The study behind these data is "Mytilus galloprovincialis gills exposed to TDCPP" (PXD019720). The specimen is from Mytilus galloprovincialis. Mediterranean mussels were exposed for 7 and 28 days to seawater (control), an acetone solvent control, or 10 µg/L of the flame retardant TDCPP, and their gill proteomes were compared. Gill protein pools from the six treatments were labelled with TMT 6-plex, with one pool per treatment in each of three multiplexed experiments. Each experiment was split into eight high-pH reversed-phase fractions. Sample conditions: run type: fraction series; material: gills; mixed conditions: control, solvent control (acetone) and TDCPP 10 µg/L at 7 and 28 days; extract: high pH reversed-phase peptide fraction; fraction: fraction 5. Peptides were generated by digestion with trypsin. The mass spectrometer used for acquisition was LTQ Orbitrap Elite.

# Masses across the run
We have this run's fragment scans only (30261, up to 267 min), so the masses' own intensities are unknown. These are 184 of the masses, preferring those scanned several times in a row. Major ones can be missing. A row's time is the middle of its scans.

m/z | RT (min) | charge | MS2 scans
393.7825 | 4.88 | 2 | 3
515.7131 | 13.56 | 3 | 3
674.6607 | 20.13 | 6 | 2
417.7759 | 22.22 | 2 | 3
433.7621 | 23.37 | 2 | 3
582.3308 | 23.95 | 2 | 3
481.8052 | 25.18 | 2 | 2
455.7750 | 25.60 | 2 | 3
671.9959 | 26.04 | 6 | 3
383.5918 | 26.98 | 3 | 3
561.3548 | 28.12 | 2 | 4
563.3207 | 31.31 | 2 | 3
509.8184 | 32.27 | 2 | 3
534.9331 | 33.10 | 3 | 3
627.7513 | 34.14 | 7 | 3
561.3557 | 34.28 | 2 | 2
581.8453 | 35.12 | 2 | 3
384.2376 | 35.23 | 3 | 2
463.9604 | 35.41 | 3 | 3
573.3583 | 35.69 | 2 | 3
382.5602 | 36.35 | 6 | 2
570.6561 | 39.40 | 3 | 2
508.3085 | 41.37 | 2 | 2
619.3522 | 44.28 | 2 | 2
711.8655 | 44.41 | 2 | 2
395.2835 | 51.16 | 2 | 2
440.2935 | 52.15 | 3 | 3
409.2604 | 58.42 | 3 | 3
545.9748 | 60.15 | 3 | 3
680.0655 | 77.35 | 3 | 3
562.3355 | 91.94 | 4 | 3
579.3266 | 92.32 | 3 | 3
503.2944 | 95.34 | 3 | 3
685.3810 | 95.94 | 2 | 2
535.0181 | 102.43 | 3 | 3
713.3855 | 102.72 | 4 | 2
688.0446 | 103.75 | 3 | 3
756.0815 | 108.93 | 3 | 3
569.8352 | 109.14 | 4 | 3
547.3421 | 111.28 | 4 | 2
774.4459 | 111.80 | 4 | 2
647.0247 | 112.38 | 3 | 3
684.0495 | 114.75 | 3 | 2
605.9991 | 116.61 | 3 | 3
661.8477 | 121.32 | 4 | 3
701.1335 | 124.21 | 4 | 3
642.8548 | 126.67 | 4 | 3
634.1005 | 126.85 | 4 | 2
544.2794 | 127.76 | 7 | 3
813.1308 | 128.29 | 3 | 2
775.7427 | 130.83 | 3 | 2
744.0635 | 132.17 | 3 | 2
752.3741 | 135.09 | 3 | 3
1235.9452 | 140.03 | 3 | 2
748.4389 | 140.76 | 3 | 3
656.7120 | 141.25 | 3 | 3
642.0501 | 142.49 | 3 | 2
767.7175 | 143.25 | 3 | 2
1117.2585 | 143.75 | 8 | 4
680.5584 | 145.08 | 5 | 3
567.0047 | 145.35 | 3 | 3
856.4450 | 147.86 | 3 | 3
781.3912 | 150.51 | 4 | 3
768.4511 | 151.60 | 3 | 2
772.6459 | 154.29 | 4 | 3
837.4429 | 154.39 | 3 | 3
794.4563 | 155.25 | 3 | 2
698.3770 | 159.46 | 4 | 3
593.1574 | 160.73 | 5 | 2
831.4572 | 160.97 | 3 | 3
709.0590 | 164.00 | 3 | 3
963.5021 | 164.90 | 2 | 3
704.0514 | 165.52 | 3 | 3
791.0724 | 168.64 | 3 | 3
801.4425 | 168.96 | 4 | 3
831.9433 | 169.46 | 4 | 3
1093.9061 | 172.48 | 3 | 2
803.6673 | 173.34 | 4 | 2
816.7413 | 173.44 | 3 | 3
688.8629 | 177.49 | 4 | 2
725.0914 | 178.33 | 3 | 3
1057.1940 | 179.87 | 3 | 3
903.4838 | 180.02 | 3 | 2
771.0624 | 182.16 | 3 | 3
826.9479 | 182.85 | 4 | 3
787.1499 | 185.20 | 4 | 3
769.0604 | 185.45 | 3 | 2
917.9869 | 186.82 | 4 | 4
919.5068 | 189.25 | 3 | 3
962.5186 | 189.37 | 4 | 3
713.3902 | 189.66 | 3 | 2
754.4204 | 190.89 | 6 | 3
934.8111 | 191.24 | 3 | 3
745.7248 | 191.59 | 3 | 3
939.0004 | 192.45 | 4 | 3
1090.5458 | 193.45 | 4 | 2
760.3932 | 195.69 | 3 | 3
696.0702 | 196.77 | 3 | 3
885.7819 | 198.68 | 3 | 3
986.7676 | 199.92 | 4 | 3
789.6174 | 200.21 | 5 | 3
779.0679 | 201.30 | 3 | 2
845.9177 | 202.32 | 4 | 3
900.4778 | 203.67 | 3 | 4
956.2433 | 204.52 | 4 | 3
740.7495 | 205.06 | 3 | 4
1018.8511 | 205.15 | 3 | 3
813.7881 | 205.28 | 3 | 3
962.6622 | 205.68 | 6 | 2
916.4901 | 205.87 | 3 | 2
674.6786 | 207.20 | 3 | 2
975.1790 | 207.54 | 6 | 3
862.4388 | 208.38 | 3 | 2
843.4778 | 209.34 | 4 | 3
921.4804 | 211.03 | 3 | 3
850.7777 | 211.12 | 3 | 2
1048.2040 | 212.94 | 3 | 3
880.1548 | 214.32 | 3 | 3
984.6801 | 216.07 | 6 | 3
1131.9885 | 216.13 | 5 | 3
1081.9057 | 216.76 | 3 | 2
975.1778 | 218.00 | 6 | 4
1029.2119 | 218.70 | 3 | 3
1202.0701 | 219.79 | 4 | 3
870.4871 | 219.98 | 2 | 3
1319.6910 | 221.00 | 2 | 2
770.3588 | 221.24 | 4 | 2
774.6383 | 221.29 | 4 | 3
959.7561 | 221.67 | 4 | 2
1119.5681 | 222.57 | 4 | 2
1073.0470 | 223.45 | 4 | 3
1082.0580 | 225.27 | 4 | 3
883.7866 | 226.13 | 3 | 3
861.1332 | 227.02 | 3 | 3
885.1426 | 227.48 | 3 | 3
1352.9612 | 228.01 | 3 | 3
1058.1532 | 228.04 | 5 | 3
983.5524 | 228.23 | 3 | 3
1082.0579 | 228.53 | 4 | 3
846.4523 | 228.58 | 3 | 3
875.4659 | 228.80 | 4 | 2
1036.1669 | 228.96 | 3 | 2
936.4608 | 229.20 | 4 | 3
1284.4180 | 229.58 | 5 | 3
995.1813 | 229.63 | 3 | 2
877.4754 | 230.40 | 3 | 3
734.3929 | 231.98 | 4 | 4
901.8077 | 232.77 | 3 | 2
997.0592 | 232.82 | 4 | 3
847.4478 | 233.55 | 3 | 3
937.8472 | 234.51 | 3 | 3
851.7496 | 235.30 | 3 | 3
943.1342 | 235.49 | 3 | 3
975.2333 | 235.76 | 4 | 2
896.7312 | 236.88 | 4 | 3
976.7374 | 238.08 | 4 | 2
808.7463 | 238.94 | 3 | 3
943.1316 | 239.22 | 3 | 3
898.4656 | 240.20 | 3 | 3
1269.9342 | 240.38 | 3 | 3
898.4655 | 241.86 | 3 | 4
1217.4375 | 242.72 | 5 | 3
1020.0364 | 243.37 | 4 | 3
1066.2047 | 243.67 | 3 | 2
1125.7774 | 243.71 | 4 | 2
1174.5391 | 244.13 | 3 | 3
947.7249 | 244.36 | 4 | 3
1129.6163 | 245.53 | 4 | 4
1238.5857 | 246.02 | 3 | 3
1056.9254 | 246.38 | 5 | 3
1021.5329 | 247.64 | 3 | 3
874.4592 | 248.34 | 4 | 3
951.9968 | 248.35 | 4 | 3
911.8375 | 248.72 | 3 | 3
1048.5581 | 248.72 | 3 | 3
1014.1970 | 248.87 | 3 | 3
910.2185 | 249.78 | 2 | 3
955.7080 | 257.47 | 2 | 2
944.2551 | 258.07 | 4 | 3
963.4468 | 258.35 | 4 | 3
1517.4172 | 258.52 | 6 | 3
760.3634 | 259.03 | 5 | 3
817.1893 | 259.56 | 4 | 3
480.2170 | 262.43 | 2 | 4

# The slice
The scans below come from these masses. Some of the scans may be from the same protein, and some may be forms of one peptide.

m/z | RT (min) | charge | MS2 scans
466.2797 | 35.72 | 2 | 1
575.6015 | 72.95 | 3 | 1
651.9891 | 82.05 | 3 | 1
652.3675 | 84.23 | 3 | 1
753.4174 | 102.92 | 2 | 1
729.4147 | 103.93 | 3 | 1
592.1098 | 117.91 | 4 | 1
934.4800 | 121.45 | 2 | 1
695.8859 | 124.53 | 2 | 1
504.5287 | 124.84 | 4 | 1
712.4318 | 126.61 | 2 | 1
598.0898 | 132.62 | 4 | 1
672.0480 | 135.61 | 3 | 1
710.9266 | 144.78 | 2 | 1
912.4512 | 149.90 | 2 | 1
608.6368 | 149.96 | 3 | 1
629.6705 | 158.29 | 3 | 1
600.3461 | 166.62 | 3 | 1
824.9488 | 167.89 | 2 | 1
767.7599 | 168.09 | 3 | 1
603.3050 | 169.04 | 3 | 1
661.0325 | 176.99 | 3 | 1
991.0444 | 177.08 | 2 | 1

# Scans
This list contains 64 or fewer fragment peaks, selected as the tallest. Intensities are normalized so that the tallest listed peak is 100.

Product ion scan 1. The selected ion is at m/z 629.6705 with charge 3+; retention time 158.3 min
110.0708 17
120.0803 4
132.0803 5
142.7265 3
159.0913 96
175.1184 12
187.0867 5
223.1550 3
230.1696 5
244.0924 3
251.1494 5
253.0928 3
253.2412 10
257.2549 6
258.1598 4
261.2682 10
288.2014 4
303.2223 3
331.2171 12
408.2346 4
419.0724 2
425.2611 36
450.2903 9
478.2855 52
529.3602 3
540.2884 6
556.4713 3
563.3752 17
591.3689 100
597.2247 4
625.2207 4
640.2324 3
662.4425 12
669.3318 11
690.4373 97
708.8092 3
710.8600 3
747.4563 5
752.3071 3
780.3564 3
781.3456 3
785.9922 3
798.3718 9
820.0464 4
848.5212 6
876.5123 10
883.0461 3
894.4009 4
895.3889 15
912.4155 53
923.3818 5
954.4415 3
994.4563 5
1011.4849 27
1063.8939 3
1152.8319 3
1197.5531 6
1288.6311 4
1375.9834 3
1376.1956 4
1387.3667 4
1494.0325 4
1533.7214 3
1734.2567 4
Peak annotations:
mz,ion
175.12,y1 +R
288.20,y2 +L
425.26,y3 +H
540.29,y4 +D
669.33,y5 +E
798.37,y6 +E
912.42,y7 +N
1011.48,y8 +V
1197.55,y9 +W
331.22,b1 +[+229.1629]-T
478.29,b2 +F
591.37,b3 +L
690.44,b4 +V
876.51,b5 +W
408.23,y3-NH3
780.36,y6-H2O
781.35,y6-NH3
894.40,y7-H2O
895.39,y7-NH3
994.46,y8-NH3
303.22,a1
450.29,a2
563.38,a3
662.44,a4
848.52,a5
223.16,HL-CO internal
244.09,NE internal
251.15,HL internal
253.09,DH internal
110.07,imm(H)
120.08,imm(F)
159.09,imm(W)
230.17,intact tag
Top candidate: [+229.1629]-TFLVWVNEEDHLR
Probability: 0.99
Protein: Creatine kinase (MGAL_10B039074, A0A8B6G3F1)

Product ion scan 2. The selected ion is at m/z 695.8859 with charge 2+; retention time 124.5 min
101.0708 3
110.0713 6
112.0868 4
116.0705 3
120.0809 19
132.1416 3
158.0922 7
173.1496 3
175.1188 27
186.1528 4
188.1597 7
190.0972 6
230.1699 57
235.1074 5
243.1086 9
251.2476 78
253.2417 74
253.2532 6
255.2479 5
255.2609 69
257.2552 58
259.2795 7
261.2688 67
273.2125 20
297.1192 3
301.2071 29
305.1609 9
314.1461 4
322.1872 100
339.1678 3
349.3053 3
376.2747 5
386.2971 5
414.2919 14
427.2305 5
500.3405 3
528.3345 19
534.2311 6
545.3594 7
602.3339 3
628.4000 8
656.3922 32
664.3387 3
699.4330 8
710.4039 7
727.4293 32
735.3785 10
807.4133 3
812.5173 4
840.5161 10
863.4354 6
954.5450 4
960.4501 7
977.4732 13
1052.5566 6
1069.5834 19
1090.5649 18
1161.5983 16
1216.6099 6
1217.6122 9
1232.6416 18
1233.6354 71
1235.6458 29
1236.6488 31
Peak annotations:
mz,ion
175.12,y1 +R
322.19,y2 +F
664.34,y5 +LND
735.38,y6 +A
863.44,y7 +Q
977.47,y8 +N
1090.56,y9 +L
301.21,b1 +[+229.1629]-A
414.29,b2 +L
528.33,b3 +N
656.39,b4 +Q
727.43,b5 +A
840.52,b6 +L
1069.58,b8 +ND
158.09,y1-NH3
305.16,y2-NH3
534.23,y4-NH3
960.45,y8-NH3
710.40,b5-NH3
1052.56,b8-NH3
273.21,a1
386.30,a2
500.34,a3
628.40,a4
699.43,a5
812.52,a6
314.15,NQA internal
427.23,LNQA internal
101.07,imm(Q)
112.09,imm(R-NH3)
120.08,imm(F)
230.17,intact tag
Top candidate: [+229.1629]-ALNQALNDFR
Probability: 0.99
Protein: RIB43A-like with coiled-coils protein 2 (MGAL_10B031858, A0A8B6FBZ7)

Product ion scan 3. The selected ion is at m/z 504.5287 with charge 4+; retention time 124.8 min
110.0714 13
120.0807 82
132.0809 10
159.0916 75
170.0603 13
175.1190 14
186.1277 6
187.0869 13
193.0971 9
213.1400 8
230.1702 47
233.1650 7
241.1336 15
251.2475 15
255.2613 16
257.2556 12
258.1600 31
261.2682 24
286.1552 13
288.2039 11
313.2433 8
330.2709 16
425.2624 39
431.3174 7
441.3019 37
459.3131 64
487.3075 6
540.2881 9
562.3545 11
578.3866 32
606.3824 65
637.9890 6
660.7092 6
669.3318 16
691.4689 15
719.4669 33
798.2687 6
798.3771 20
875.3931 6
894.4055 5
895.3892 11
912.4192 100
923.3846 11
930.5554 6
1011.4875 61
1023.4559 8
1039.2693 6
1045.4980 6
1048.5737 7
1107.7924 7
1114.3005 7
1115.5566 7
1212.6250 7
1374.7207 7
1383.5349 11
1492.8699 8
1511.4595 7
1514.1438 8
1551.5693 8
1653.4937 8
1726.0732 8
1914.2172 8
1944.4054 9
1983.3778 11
Compared with scan 1, the neutral mass is about 128.10 Da heavier. Shared peaks include that scan's y1, y2, y3, y4, y5, y6, y7 and y8. Moved by the same mass: that scan's b1 to 459.31 (b2 here), b2 to 606.38 (b3 here), b3 to 719.47 (b4 here).
Peak annotations:
mz,ion
175.12,y1 +R
288.20,y2 +L
425.26,y3 +H
540.29,y4 +D
669.33,y5 +E
798.38,y6 +E
912.42,y7 +N
1011.49,y8 +V
459.31,b2 +K[+229.1629]T
606.38,b3 +F
719.47,b4 +L
894.41,y7-H2O
895.39,y7-NH3
441.30,b2-H2O
330.27,a1
431.32,a2
578.39,a3
691.47,a4
258.16,VW-CO internal
286.16,VW internal
110.07,imm(H)
120.08,imm(F)
159.09,imm(W)
230.17,intact tag
Top candidate: K[+229.1629]TFLVWVNEEDHLR
Probability: 0.98
Protein: Creatine kinase (MGAL_10B039074, A0A8B6G3F1)

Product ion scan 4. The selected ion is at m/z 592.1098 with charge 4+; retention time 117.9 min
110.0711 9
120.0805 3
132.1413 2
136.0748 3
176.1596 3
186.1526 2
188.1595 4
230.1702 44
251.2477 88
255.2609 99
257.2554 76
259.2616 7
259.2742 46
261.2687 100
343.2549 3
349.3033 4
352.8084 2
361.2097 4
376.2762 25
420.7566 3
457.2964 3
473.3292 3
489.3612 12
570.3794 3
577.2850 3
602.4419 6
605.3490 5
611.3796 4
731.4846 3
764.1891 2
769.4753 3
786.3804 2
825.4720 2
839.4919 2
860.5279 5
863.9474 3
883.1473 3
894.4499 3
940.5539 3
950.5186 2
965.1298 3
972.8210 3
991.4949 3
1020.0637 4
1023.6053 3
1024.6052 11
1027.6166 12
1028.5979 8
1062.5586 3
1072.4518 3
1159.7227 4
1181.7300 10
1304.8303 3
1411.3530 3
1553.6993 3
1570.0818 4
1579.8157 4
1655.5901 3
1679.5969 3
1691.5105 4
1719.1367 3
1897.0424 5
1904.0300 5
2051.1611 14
Peak annotations:
mz,ion
376.28,y1 +K[+229.1629]
489.36,y2 +L
602.44,y3 +I
731.48,y4 +E
860.53,y5 +E
361.21,b1 +[+229.1629]-M
577.29,b3 +SE
230.17,intact tag
Top candidate: [+229.1629]-MSEK[+229.1629]DVK[+229.1629]EEILK[+229.1629]
Probability: 0.90
Protein: Centrin-1 (MGAL_10B060771, A0A8B6BX68)

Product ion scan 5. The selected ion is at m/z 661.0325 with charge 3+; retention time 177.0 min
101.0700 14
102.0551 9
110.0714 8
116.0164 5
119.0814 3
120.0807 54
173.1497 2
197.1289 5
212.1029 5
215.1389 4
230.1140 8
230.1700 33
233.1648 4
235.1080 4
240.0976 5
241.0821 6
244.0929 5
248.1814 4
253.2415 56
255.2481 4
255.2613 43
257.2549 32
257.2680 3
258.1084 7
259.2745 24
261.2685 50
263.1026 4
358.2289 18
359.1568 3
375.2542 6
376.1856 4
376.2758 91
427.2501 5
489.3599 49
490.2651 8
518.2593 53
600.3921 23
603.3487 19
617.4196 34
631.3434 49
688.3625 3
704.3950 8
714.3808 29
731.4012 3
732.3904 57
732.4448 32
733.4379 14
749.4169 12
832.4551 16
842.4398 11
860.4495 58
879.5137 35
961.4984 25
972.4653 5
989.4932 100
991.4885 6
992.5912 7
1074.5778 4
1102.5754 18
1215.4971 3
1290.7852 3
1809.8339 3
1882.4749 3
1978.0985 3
Peak annotations:
mz,ion
376.28,y1 +K[+229.1629]
489.36,y2 +L
617.42,y3 +Q
732.44,y4 +D
879.51,y5 +F
992.59,y6 +L
358.23,b1 +[+229.1629]-Q
518.26,b2 +C[+57.0215]
631.34,b3 +L
732.39,b4 +T
860.45,b5 +Q
989.49,b6 +E
1102.58,b7 +L
600.39,y3-NH3
714.38,b4-H2O
842.44,b5-H2O
972.47,b6-NH3
490.27,a2
603.35,a3
704.40,a4
832.46,a5
961.50,a6
1074.58,a7
197.13,LT-H2O internal
212.10,TQ-H2O internal
215.14,LT internal
230.11,TQ internal
235.11,FD-CO internal
240.10,QE-H2O internal
244.09,DQ internal
258.11,QE internal
263.10,FD internal
359.16,TQE internal
376.19,LFD internal
101.07,imm(Q)
102.06,imm(E)
120.08,imm(F)
230.17,intact tag
Top candidate: [+229.1629]-QC[+57.0215]LTQELFDQLK[+229.1629]
Probability: 0.99
Protein: Creatine kinase (MGAL_10B039074, A0A8B6G3F1)

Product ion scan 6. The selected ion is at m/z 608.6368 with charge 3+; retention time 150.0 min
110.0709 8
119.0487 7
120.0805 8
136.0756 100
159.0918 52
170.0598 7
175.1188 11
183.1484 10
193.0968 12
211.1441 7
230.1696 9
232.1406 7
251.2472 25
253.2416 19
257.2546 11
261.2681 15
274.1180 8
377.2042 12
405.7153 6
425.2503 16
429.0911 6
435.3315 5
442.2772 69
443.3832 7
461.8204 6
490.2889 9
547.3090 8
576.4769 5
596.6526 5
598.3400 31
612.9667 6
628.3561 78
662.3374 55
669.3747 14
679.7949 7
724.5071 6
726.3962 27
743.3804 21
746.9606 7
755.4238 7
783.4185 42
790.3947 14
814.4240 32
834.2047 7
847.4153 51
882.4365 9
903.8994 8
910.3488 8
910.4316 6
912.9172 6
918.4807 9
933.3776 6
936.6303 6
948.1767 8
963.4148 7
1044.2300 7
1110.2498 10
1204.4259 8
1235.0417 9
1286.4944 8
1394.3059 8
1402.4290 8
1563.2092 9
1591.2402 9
Peak annotations:
mz,ion
175.12,y1 +R
232.14,y2 +G
442.28,y4 +PI
628.36,y5 +W
743.38,y6 +D
814.42,y7 +A
377.20,b1 +[+229.1629]-M[+15.9949]
490.29,b2 +L
547.31,b3 +G
662.34,b4 +D
790.39,b6 +AG
847.42,b7 +G
425.25,y4-NH3
598.34,b4-CH4SO
669.37,b5-CH4SO
726.40,b6-CH4SO
783.42,b7-CH4SO
183.15,PI-CO internal
211.14,PI internal
136.08,imm(Y)
159.09,imm(W)
230.17,intact tag
Top candidate: [+229.1629]-M[+15.9949]LGDAGGYADWPIGR
Probability: 0.99
Protein: Creatine kinase (MGAL_10B039074, A0A8B6G3F1)

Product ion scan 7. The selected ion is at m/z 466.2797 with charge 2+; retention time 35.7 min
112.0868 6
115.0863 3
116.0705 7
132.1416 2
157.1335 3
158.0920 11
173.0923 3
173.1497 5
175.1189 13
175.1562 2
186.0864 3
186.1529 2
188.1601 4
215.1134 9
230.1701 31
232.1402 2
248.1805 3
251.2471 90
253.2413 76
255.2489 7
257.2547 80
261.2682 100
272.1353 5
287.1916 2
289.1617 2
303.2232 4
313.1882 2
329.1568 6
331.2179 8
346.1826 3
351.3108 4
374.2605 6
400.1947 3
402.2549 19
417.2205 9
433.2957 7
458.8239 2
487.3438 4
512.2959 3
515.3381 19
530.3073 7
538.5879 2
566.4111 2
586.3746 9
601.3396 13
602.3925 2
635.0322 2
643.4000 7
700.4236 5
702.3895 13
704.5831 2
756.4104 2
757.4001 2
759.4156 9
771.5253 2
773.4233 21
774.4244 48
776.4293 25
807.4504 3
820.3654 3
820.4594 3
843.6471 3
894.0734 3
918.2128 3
Peak annotations:
mz,ion
175.12,y1 +R
232.14,y2 +G
289.16,y3 +G
346.18,y4 +G
417.22,y5 +A
530.31,y6 +L
601.34,y7 +A
331.22,b1 +[+229.1629]-T
402.25,b2 +A
515.34,b3 +L
586.37,b4 +A
643.40,b5 +G
700.42,b6 +G
158.09,y1-NH3
215.11,y2-NH3
272.14,y3-NH3
329.16,y4-NH3
400.19,y5-NH3
303.22,a1
374.26,a2
487.34,a3
186.09,AGG internal
313.19,ALAG internal
112.09,imm(R-NH3)
230.17,intact tag
Top candidate: [+229.1629]-TALAGGGR
Probability: 0.99
Protein: Centrin-1 (MGAL_10B060771, A0A8B6BX68)

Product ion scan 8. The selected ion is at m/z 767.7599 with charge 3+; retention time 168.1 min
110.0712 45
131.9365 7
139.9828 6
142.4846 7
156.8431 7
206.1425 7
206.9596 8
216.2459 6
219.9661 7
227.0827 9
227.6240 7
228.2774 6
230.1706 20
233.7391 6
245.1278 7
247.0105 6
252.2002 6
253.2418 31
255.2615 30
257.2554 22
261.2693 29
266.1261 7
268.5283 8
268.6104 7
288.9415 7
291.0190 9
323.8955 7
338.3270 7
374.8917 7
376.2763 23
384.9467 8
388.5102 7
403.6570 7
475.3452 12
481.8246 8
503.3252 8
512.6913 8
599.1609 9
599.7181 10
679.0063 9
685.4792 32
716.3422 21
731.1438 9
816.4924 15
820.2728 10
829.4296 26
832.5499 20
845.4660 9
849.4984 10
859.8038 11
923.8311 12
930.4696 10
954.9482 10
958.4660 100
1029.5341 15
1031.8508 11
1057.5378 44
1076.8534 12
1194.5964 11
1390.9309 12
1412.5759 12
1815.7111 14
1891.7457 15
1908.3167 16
Peak annotations:
mz,ion
376.28,y1 +K[+229.1629]
475.35,y2 +V
685.48,y4 +PL
832.55,y5 +F
716.34,b5
829.43,b6 +L
958.47,b7 +E
1057.54,b8 +V
1194.60,b9 +H
930.47,a7
110.07,imm(H)
230.17,intact tag
Top candidate: [+229.1629]-QDDAGLEVHQFFPLVK[+229.1629]
Probability: 0.99
Protein: Frizzled 1/7 (MGAL_10B092773, A0A8B6G2M9)

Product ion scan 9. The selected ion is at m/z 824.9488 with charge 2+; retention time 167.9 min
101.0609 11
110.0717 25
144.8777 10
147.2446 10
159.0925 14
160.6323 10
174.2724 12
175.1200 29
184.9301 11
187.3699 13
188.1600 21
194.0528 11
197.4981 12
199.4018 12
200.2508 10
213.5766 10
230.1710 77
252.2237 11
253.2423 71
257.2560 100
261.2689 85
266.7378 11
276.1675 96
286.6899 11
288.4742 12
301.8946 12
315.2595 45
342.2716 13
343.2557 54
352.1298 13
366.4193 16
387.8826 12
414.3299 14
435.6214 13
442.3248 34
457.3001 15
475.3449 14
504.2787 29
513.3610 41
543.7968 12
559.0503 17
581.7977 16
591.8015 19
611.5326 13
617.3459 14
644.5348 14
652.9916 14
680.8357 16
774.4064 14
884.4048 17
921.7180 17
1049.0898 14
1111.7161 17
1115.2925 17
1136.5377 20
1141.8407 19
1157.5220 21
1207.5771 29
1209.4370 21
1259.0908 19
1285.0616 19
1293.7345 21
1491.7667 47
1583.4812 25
Peak annotations:
mz,ion
175.12,y1 +R
276.17,y2 +T
504.28,y4 +ID
1136.54,y9
1207.58,y10 +A
343.26,b1 +[+229.1629]-L
442.32,b2 +V
513.36,b3 +A
315.26,a1
414.33,a2
159.09,imm(W)
230.17,intact tag
Top candidate: [+229.1629]-LVAPYWADIDTR
Probability: 0.99
Protein: ATP-dependent RNA helicase DOB1 (MGAL_10B048401, A0A8B6BZH3)

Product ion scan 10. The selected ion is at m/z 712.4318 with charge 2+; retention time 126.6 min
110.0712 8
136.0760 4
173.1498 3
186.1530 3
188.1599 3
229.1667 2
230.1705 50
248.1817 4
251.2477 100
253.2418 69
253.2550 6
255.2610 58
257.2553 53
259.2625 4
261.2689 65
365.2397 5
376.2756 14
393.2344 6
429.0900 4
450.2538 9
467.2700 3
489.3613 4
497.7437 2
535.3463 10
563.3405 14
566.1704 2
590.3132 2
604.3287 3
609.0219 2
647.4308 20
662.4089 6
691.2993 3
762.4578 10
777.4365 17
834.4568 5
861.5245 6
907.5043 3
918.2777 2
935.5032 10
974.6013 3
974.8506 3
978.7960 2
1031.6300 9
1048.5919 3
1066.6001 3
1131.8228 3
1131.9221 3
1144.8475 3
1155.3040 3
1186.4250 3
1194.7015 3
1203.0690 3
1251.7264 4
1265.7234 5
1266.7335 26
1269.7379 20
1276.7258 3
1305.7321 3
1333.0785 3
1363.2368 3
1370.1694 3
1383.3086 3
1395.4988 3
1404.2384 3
Peak annotations:
mz,ion
376.28,y1 +K[+229.1629]
489.36,y2 +L
647.43,y4 +GT
762.46,y5 +D
861.52,y6 +V
974.60,y7 +L
1031.63,y8 +G
393.23,b1 +[+229.1629]-Y
450.25,b2 +G
563.34,b3 +L
662.41,b4 +V
777.44,b5 +D
834.46,b6 +G
935.50,b7 +T
1048.59,b8 +L
365.24,a1
535.35,a3
907.50,a7
136.08,imm(Y)
230.17,intact tag
Top candidate: [+229.1629]-YGLVDGTLK[+229.1629]
Probability: 0.99
Protein: CRAL-TRIO domain-containing protein (MGAL_10B059998, A0A8B6CI64)

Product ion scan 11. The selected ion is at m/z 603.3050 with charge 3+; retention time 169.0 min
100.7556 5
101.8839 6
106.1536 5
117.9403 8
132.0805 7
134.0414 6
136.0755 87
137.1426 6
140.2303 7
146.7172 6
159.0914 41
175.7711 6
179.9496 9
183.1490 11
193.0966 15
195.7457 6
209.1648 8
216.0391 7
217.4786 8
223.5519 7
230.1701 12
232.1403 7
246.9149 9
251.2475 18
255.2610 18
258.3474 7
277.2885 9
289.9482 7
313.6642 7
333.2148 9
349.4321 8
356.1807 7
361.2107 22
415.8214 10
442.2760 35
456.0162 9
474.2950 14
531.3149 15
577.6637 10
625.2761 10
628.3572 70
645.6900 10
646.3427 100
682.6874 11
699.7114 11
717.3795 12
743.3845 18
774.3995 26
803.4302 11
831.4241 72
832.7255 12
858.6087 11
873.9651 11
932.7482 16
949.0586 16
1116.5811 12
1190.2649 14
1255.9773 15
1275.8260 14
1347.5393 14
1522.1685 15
Compared with scan 6, the neutral mass is about 16.00 Da lighter. Shared peaks include that scan's y2, y4, y5 and y6. Moved by the same mass: that scan's b1 to 361.21, b2 to 474.30, b3 to 531.31, b4 to 646.34, b6 to 774.40.
Peak annotations:
mz,ion
232.14,y2 +GR
442.28,y4 +PI
628.36,y5 +W
743.38,y6 +D
361.21,b1 +[+229.1629]-M
474.30,b2 +L
531.31,b3 +G
646.34,b4 +D
717.38,b5 +A
774.40,b6 +G
831.42,b7 +G
333.21,a1
803.43,a7
136.08,imm(Y)
159.09,imm(W)
230.17,intact tag
Top candidate: [+229.1629]-MLGDAGGYADWPIGR
Probability: 0.99
Protein: Creatine kinase (MGAL_10B039074, A0A8B6G3F1)

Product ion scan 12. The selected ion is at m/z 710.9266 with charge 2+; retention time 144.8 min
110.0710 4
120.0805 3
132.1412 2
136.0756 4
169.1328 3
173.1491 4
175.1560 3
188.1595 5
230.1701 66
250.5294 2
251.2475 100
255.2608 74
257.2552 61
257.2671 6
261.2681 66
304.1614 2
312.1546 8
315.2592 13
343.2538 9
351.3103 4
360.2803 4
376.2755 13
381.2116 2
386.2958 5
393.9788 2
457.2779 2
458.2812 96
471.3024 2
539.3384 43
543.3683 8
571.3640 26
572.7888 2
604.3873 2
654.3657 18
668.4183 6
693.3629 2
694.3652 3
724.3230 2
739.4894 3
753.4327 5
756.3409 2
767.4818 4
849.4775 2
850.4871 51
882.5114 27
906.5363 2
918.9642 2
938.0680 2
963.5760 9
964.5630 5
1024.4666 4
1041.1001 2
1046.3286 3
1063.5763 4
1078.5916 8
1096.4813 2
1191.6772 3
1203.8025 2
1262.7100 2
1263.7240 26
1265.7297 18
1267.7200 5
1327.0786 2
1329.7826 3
Peak annotations:
mz,ion
376.28,y1 +K[+229.1629]
539.34,y2 +Y
654.37,y3 +D
753.43,y4 +V
850.49,y5 +P
963.58,y6 +L
1078.59,y7 +D
343.25,b1 +[+229.1629]-L
458.28,b2 +D
571.36,b3 +L
668.42,b4 +P
767.48,b5 +V
882.51,b6 +D
315.26,a1
543.37,a3
739.49,a5
312.15,PVD internal
136.08,imm(Y)
230.17,intact tag
Top candidate: [+229.1629]-LDLPVDYK[+229.1629]
Probability: 0.99
Protein: RIB43A-like with coiled-coils protein 2 (MGAL_10B031858, A0A8B6FBZ7)

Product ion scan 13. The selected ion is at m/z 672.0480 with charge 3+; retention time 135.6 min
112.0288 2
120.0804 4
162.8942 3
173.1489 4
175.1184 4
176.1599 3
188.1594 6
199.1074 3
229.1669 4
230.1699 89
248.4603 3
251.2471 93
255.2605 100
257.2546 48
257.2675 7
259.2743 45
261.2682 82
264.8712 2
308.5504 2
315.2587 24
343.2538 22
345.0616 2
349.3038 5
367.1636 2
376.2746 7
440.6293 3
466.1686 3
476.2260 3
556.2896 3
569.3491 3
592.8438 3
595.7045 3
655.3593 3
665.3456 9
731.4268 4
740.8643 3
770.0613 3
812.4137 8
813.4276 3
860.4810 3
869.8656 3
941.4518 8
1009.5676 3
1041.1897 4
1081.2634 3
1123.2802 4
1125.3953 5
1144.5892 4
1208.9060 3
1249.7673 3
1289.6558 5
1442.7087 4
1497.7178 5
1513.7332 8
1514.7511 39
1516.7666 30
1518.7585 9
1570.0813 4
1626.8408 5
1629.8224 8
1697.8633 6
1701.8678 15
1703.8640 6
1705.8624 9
Peak annotations:
mz,ion
376.27,y1 +K[+229.1629]
665.35,y3 +C[+57.0215]E
812.41,y4 +F
941.45,y5 +E
343.25,b1 +[+229.1629]-L
569.35,b3 +PE
315.26,a1
120.08,imm(F)
230.17,intact tag
Top candidate: [+229.1629]-LPEFK[+229.1629]EFC[+57.0215]EK[+229.1629]
Probability: 0.90
Protein: Creatine kinase (MGAL_10B039074, A0A8B6G3F1)

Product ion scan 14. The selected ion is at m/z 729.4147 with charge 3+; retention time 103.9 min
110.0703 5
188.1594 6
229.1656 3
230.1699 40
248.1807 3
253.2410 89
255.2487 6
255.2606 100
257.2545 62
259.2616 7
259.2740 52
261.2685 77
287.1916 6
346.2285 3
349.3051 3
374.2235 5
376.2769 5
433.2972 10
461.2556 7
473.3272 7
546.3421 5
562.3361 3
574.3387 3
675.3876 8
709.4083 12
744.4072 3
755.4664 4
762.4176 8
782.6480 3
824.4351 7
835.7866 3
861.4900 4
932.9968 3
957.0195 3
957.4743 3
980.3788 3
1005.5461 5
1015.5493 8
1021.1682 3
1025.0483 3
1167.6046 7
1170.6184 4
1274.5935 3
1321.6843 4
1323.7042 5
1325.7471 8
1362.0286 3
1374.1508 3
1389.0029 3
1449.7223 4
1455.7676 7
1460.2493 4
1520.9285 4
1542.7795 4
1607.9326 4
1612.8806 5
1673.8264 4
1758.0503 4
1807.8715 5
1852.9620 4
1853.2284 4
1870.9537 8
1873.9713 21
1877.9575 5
Peak annotations:
mz,ion
376.28,y1 +K[+229.1629]
433.30,y2 +G
562.34,y3 +E
709.41,y4 +F
824.44,y5 +D
1325.75,y8 +GSK[+229.1629]
1612.88,y11 +TSV
287.19,b1 +[+229.1629]-G
374.22,b2 +S
461.26,b3 +S
574.34,b4 +L
675.39,b5 +T
762.42,b6 +S
861.49,b7 +V
1005.55,b9 +GS
744.41,b6-H2O
346.23,a2
546.34,a4
230.17,intact tag
Top candidate: [+229.1629]-GSSLTSVGSK[+229.1629]DFEGK[+229.1629]
Probability: 0.90
Protein: NADH dehydrogenase (Ubiquinone) Fe-S protein 6 (MGAL_10B018221, A0A8B6BV15)

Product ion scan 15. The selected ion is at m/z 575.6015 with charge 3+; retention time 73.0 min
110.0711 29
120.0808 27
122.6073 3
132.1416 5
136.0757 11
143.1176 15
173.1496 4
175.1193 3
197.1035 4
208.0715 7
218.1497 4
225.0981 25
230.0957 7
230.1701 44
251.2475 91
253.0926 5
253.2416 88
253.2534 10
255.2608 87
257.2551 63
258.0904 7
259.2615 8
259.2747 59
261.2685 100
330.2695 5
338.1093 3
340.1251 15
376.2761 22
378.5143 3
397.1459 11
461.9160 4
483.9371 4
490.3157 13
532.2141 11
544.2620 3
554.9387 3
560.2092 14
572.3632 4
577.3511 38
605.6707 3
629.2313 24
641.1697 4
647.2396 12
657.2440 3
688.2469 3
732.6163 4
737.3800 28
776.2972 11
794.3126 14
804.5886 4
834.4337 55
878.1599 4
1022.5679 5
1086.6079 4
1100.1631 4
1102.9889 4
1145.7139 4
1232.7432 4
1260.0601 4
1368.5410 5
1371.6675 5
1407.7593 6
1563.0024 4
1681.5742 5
Peak annotations:
mz,ion
376.28,y1 +K[+229.1629]
490.32,y2 +N
577.35,y3 +S
737.38,y4 +C[+57.0215]
834.43,y5 +P
225.10,b2 +SH
340.13,b3 +D
397.15,b4 +G
560.21,b5 +Y
647.24,b6 +S
794.31,b7 +F
629.23,b6-H2O
776.30,b7-H2O
197.10,a2
532.21,a5
110.07,imm(H)
120.08,imm(F)
136.08,imm(Y)
230.17,intact tag
Top candidate: SHDGYSFPPC[+57.0215]SNK[+229.1629]
Probability: 0.99
Protein: Creatine kinase (MGAL_10B039074, A0A8B6G3F1)

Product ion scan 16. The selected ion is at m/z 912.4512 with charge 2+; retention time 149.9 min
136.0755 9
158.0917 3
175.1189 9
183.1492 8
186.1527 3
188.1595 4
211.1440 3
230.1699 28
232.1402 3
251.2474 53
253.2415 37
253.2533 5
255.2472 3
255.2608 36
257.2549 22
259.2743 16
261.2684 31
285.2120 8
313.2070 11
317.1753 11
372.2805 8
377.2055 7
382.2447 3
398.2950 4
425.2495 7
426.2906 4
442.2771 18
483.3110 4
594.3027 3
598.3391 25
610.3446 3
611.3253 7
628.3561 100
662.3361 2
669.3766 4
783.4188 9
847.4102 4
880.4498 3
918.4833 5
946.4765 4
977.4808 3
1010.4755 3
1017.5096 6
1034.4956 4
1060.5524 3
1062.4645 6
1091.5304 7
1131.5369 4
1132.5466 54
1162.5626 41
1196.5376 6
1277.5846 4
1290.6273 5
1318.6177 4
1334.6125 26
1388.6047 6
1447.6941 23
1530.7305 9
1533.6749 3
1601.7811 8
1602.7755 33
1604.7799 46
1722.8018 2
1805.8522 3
The same neutral mass as scan 6, in a different charge state and at about the same time. Recurring here: that scan's b1, b4, b7, y1, y2, y4 and y5.
Peak annotations:
mz,ion
175.12,y1 +R
232.14,y2 +G
442.28,y4 +PI
628.36,y5 +W
977.48,y8 +YAD
1034.50,y9 +G
1091.53,y10 +G
1162.56,y11 +A
1277.58,y12 +D
1334.61,y13 +G
1447.69,y14 +L
377.21,b1 +[+229.1629]-M[+15.9949]
662.34,b4 +LGD
847.41,b7 +AGG
1010.48,b8 +Y
1196.54,b10 +AD
158.09,y1-NH3
425.25,y4-NH3
611.33,y5-NH3
426.29,b2-CH4SO
483.31,b3-CH4SO
598.34,b4-CH4SO
669.38,b5-CH4SO
783.42,b7-CH4SO
946.48,b8-CH4SO
1132.55,b10-CH4SO
1318.62,b11-CH4SO
880.45,prec-CH4SO++
136.08,imm(Y)
230.17,intact tag
Top candidate: [+229.1629]-M[+15.9949]LGDAGGYADWPIGR
Probability: 0.99
Protein: Creatine kinase (MGAL_10B039074, A0A8B6G3F1)

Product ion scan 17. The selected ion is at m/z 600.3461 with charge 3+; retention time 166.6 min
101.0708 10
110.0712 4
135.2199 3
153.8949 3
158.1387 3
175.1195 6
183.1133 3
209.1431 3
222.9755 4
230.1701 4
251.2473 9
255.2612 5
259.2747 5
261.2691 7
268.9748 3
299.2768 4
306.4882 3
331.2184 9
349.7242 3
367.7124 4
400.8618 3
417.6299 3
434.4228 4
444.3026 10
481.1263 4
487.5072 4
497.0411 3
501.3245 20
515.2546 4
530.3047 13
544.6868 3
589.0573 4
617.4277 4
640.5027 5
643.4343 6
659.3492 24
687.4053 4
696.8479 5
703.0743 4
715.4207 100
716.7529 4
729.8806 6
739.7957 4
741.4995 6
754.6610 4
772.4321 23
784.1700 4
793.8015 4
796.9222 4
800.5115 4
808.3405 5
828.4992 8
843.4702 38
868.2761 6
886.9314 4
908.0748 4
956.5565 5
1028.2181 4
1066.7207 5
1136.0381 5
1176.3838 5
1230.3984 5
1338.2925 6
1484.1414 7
Peak annotations:
mz,ion
175.12,y1 +R
530.30,y4 +QQV
659.35,y5 +E
772.43,y6 +I
843.47,y7 +A
331.22,b1 +[+229.1629]-T
444.30,b2 +I
501.32,b3 +G
715.42,b5 +VD
828.50,b6 +L
956.56,b7 +Q
800.51,a6
101.07,imm(Q)
230.17,intact tag
Top candidate: [+229.1629]-TIGVDLQAIEQQVR
Probability: 0.99
Protein: RIB43A-like with coiled-coils protein 2 (MGAL_10B031858, A0A8B6FBZ7)

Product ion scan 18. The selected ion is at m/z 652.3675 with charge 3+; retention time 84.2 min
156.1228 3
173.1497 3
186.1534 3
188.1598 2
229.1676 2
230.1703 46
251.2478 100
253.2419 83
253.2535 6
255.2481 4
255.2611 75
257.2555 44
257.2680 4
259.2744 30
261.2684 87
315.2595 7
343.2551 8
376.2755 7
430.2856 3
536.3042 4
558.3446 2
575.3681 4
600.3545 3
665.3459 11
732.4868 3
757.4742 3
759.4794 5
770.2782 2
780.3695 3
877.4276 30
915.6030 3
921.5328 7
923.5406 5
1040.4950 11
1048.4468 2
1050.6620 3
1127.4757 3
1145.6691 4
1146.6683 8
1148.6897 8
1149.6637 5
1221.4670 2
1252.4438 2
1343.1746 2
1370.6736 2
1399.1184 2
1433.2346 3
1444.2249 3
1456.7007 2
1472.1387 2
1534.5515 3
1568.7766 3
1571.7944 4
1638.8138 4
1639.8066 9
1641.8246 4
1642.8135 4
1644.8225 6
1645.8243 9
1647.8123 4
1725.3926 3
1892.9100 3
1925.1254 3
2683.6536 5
Peak annotations:
mz,ion
376.28,y1 +K[+229.1629]
536.30,y2 +C[+57.0215]
665.35,y3 +E
780.37,y4 +D
877.43,y5 +P
1040.50,y6 +Y
343.26,b1 +[+229.1629]-L
430.29,b2 +S
558.34,b4 +GA
915.60,b5 +K[+229.1629]
315.26,a1
230.17,intact tag
Top candidate: [+229.1629]-LSGAK[+229.1629]YPDEC[+57.0215]K[+229.1629]
Probability: 0.90
Protein: Creatine kinase (MGAL_10B039074, A0A8B6G3F1)

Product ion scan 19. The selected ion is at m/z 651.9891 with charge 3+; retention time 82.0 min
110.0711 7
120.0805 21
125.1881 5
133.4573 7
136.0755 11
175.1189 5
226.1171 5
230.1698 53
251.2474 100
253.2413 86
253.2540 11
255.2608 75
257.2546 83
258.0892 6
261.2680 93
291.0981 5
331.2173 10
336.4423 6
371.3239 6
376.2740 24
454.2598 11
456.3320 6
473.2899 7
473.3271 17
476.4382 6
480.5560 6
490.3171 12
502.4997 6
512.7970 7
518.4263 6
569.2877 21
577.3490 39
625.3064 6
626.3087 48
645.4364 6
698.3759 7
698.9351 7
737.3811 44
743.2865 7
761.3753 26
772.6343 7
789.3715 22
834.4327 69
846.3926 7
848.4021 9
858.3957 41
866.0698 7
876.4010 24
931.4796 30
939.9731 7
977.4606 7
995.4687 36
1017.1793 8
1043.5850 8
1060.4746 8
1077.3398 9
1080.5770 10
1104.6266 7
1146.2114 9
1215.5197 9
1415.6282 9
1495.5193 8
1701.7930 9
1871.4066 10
Compared with scan 15, the neutral mass is about 229.16 Da heavier. Recurring here: scan 15's y1, y2, y3, y4 and y5. Shifted by that mass: scan 15's b2 to 454.26, b3 to 569.29, b4 to 626.31, b5 to 789.37, b6 to 876.40.
Peak annotations:
mz,ion
376.27,y1 +K[+229.1629]
490.32,y2 +N
577.35,y3 +S
737.38,y4 +C[+57.0215]
834.43,y5 +P
931.48,y6 +P
454.26,b2 +[+229.1629]-SH
569.29,b3 +D
626.31,b4 +G
789.37,b5 +Y
876.40,b6 +S
473.29,y2-NH3
858.40,b6-H2O
761.38,a5
848.40,a6
110.07,imm(H)
120.08,imm(F)
136.08,imm(Y)
230.17,intact tag
Top candidate: [+229.1629]-SHDGYSFPPC[+57.0215]SNK[+229.1629]
Probability: 0.99
Protein: Creatine kinase (MGAL_10B039074, A0A8B6G3F1)

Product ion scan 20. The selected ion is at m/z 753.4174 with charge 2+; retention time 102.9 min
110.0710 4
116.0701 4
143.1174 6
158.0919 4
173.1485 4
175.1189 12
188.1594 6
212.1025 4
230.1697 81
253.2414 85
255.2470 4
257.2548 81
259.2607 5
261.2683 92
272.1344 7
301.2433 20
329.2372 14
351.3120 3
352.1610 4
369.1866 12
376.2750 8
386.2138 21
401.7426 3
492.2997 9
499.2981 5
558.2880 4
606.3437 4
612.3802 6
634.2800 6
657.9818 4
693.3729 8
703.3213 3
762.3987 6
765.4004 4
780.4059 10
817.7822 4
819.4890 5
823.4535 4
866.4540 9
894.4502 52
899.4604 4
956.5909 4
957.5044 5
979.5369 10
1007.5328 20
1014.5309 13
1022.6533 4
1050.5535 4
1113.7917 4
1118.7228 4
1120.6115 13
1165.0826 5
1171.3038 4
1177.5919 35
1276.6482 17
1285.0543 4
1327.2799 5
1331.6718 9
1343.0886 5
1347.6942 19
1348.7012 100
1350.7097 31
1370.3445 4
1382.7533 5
Peak annotations:
mz,ion
175.12,y1 +R
386.21,y3 +PN
499.30,y4 +I
612.38,y5 +L
957.50,y9
1014.53,y10 +G
1177.59,y11 +Y
329.24,b1 +[+229.1629]-V
492.30,b2 +Y
606.34,b4 +GG
693.37,b5 +S
780.41,b6 +S
894.45,b7 +N
1007.53,b8 +L
1120.61,b9 +I
158.09,y1-NH3
272.13,y2-NH3
369.19,y3-NH3
762.40,b6-H2O
301.24,a1
866.45,a7
979.54,a8
230.17,intact tag
Top candidate: [+229.1629]-VYGGSSNLIPNR
Probability: 0.99
Protein: Uncharacterized protein (MGAL_10B071617, A0A8B6BS24)

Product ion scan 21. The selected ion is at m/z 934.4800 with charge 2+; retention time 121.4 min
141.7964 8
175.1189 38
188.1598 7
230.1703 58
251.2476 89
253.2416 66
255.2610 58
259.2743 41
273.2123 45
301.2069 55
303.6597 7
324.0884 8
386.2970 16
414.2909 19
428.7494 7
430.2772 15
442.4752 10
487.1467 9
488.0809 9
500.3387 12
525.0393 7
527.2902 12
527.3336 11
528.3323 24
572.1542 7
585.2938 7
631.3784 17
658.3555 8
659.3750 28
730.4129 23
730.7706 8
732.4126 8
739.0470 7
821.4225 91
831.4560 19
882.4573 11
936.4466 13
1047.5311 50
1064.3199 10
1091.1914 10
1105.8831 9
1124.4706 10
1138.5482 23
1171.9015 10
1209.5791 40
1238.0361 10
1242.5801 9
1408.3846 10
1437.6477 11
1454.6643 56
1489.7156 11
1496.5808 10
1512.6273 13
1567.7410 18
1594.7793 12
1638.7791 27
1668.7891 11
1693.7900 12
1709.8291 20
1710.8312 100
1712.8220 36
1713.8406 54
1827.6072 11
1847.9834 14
Peak annotations:
mz,ion
175.12,y1 +R
430.28,y4 +ALA
658.36,y6 +NN
821.42,y7 +Y
936.45,y8 +D
1138.55,y10 +TT
1209.58,y11 +A
1454.66,y13 +NM
1567.74,y14 +I
301.21,b1 +[+229.1629]-A
414.29,b2 +I
528.33,b3 +N
659.38,b4 +M
730.41,b5 +A
831.46,b6 +T
1047.53,b8 +TD
527.29,y5-NH3
1437.65,y13-NH3
273.21,a1
386.30,a2
500.34,a3
631.38,a4
230.17,intact tag
Top candidate: [+229.1629]-AINMATTDYNNALAR
Probability: 0.99
Protein: RIB43A-like with coiled-coils protein 2 (MGAL_10B031858, A0A8B6FBZ7)

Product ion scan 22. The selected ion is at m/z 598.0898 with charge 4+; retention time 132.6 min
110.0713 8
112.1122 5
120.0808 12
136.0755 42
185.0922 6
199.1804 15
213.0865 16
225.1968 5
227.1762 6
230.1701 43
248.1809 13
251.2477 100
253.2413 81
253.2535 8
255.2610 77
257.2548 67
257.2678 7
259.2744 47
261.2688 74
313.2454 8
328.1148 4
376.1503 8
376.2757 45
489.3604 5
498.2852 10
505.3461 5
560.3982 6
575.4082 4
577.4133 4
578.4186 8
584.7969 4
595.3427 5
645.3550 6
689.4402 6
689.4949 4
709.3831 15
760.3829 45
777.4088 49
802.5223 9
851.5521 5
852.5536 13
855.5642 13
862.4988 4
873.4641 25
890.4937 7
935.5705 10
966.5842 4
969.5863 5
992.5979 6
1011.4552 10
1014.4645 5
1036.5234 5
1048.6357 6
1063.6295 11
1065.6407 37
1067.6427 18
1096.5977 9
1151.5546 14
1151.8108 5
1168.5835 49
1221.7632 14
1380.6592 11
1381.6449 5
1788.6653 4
Peak annotations:
mz,ion
376.28,y1 +K[+229.1629]
505.35,y4++ +YLK[+229.1629]
1221.76,y6 +PD
777.41,b4
890.49,b5 +L
1168.58,b7 +YD
584.80,b7++
1380.66,b9 +PD
498.29,b2-NH3
645.36,b3-NH3
760.38,b4-NH3
873.46,b5-NH3
1036.52,b6-NH3
1151.55,b7-NH3
862.50,a5
328.11,DPD internal
376.15,YDP internal
120.08,imm(F)
136.08,imm(Y)
230.17,intact tag
Top candidate: [+229.1629]-REFDLYDPDYLK[+229.1629]K[+229.1629]
Probability: 0.90
Protein: RIB43A-like with coiled-coils protein 2 (MGAL_10B031858, A0A8B6FBZ7)

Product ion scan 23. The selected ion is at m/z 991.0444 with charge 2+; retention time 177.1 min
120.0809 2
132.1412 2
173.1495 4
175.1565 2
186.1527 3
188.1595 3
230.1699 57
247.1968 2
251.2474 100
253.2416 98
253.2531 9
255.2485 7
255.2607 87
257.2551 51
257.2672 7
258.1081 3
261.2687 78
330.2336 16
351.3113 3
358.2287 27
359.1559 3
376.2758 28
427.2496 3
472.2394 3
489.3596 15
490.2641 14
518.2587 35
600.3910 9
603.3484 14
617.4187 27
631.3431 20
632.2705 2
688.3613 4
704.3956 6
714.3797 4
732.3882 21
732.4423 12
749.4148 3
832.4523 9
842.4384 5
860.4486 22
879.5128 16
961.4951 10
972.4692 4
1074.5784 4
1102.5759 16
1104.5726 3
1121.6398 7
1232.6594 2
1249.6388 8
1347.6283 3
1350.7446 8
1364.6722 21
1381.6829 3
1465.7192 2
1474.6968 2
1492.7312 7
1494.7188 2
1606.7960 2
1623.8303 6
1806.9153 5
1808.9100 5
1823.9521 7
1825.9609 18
The same neutral mass as scan 5, at another charge and at about the same time. The peaks in common include that scan's b4, b5, b7, y1, y2, y3, y4 and y5.
Peak annotations:
mz,ion
376.28,y1 +K[+229.1629]
489.36,y2 +L
617.42,y3 +Q
732.44,y4 +D
879.51,y5 +F
1121.64,y7 +EL
1350.74,y9 +TQ
358.23,b1 +[+229.1629]-Q
518.26,b2 +C[+57.0215]
631.34,b3 +L
732.39,b4 +T
860.45,b5 +Q
1102.58,b7 +EL
1249.64,b8 +F
1364.67,b9 +D
1492.73,b10 +Q
600.39,y3-NH3
714.38,b4-H2O
842.44,b5-H2O
972.47,b6-NH3
330.23,a1
490.26,a2
603.35,a3
704.40,a4
832.45,a5
1074.58,a7
359.16,TQE internal
472.24,LTQE internal
120.08,imm(F)
230.17,intact tag
Top candidate: [+229.1629]-QC[+57.0215]LTQELFDQLK[+229.1629]
Probability: 0.99
Protein: Creatine kinase (MGAL_10B039074, A0A8B6G3F1)

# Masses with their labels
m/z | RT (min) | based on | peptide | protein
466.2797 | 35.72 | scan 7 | [+229.1629]-TALAGGGR | Centrin-1 (A0A8B6BX68)
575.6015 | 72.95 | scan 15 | SHDGYSFPPC[+57.0215]SNK[+229.1629] | Creatine kinase (A0A8B6G3F1)
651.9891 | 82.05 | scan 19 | [+229.1629]-SHDGYSFPPC[+57.0215]SNK[+229.1629] | Creatine kinase (A0A8B6G3F1)
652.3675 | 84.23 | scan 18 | [+229.1629]-LSGAK[+229.1629]YPDEC[+57.0215]K[+229.1629] | Creatine kinase (A0A8B6G3F1)
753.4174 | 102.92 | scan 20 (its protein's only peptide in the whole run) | [+229.1629]-VYGGSSNLIPNR | Uncharacterized protein (A0A8B6BS24) (rests on one peptide)
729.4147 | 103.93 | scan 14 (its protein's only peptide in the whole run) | [+229.1629]-GSSLTSVGSK[+229.1629]DFEGK[+229.1629] | NADH dehydrogenase (Ubiquinone) Fe-S protein 6 (A0A8B6BV15) (rests on one peptide)
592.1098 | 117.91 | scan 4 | [+229.1629]-MSEK[+229.1629]DVK[+229.1629]EEILK[+229.1629] | Centrin-1 (A0A8B6BX68)
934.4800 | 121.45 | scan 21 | [+229.1629]-AINMATTDYNNALAR | RIB43A-like with coiled-coils protein 2 (A0A8B6FBZ7)
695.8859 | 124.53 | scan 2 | [+229.1629]-ALNQALNDFR | RIB43A-like with coiled-coils protein 2 (A0A8B6FBZ7)
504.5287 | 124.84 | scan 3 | K[+229.1629]TFLVWVNEEDHLR | Creatine kinase (A0A8B6G3F1)
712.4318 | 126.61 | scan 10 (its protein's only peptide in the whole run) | [+229.1629]-YGLVDGTLK[+229.1629] | CRAL-TRIO domain-containing protein (A0A8B6CI64) (rests on one peptide)
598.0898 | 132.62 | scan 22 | [+229.1629]-REFDLYDPDYLK[+229.1629]K[+229.1629] | RIB43A-like with coiled-coils protein 2 (A0A8B6FBZ7)
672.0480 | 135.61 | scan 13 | [+229.1629]-LPEFK[+229.1629]EFC[+57.0215]EK[+229.1629] | Creatine kinase (A0A8B6G3F1)
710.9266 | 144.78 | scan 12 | [+229.1629]-LDLPVDYK[+229.1629] | RIB43A-like with coiled-coils protein 2 (A0A8B6FBZ7)
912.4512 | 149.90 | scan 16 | [+229.1629]-M[+15.9949]LGDAGGYADWPIGR | Creatine kinase (A0A8B6G3F1)
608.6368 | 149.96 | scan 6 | [+229.1629]-M[+15.9949]LGDAGGYADWPIGR | Creatine kinase (A0A8B6G3F1)
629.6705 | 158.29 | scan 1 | [+229.1629]-TFLVWVNEEDHLR | Creatine kinase (A0A8B6G3F1)
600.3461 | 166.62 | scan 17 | [+229.1629]-TIGVDLQAIEQQVR | RIB43A-like with coiled-coils protein 2 (A0A8B6FBZ7)
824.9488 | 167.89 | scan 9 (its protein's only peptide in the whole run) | [+229.1629]-LVAPYWADIDTR | ATP-dependent RNA helicase DOB1 (A0A8B6BZH3) (rests on one peptide)
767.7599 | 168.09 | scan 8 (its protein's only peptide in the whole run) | [+229.1629]-QDDAGLEVHQFFPLVK[+229.1629] | Frizzled 1/7 (A0A8B6G2M9) (rests on one peptide)
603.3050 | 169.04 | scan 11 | [+229.1629]-MLGDAGGYADWPIGR | Creatine kinase (A0A8B6G3F1)
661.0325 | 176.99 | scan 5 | [+229.1629]-QC[+57.0215]LTQELFDQLK[+229.1629] | Creatine kinase (A0A8B6G3F1)
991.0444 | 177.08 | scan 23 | [+229.1629]-QC[+57.0215]LTQELFDQLK[+229.1629] | Creatine kinase (A0A8B6G3F1)

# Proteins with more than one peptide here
- Scans 1, 3, 5, 6, 11, 13, 15, 16, 18, 19 and 23: 7 peptides of Creatine kinase (MGAL_10B039074, A0A8B6G3F1). These scans cover residues 11-21, 26-37, 127-139, 191-205, 213-226 and 290-299 of its 341 residues.
- Scans 2, 12, 17, 21 and 22: 5 peptides of RIB43A-like with coiled-coils protein 2 (MGAL_10B031858, A0A8B6FBZ7). These scans cover residues 4-11, 37-50, 90-99, 109-121 and 209-223 of its 379 residues.
- Scans 4 and 7: 2 peptides of Centrin-1 (MGAL_10B060771, A0A8B6BX68). These scans cover residues 8-15 and 96-107 of its 171 residues.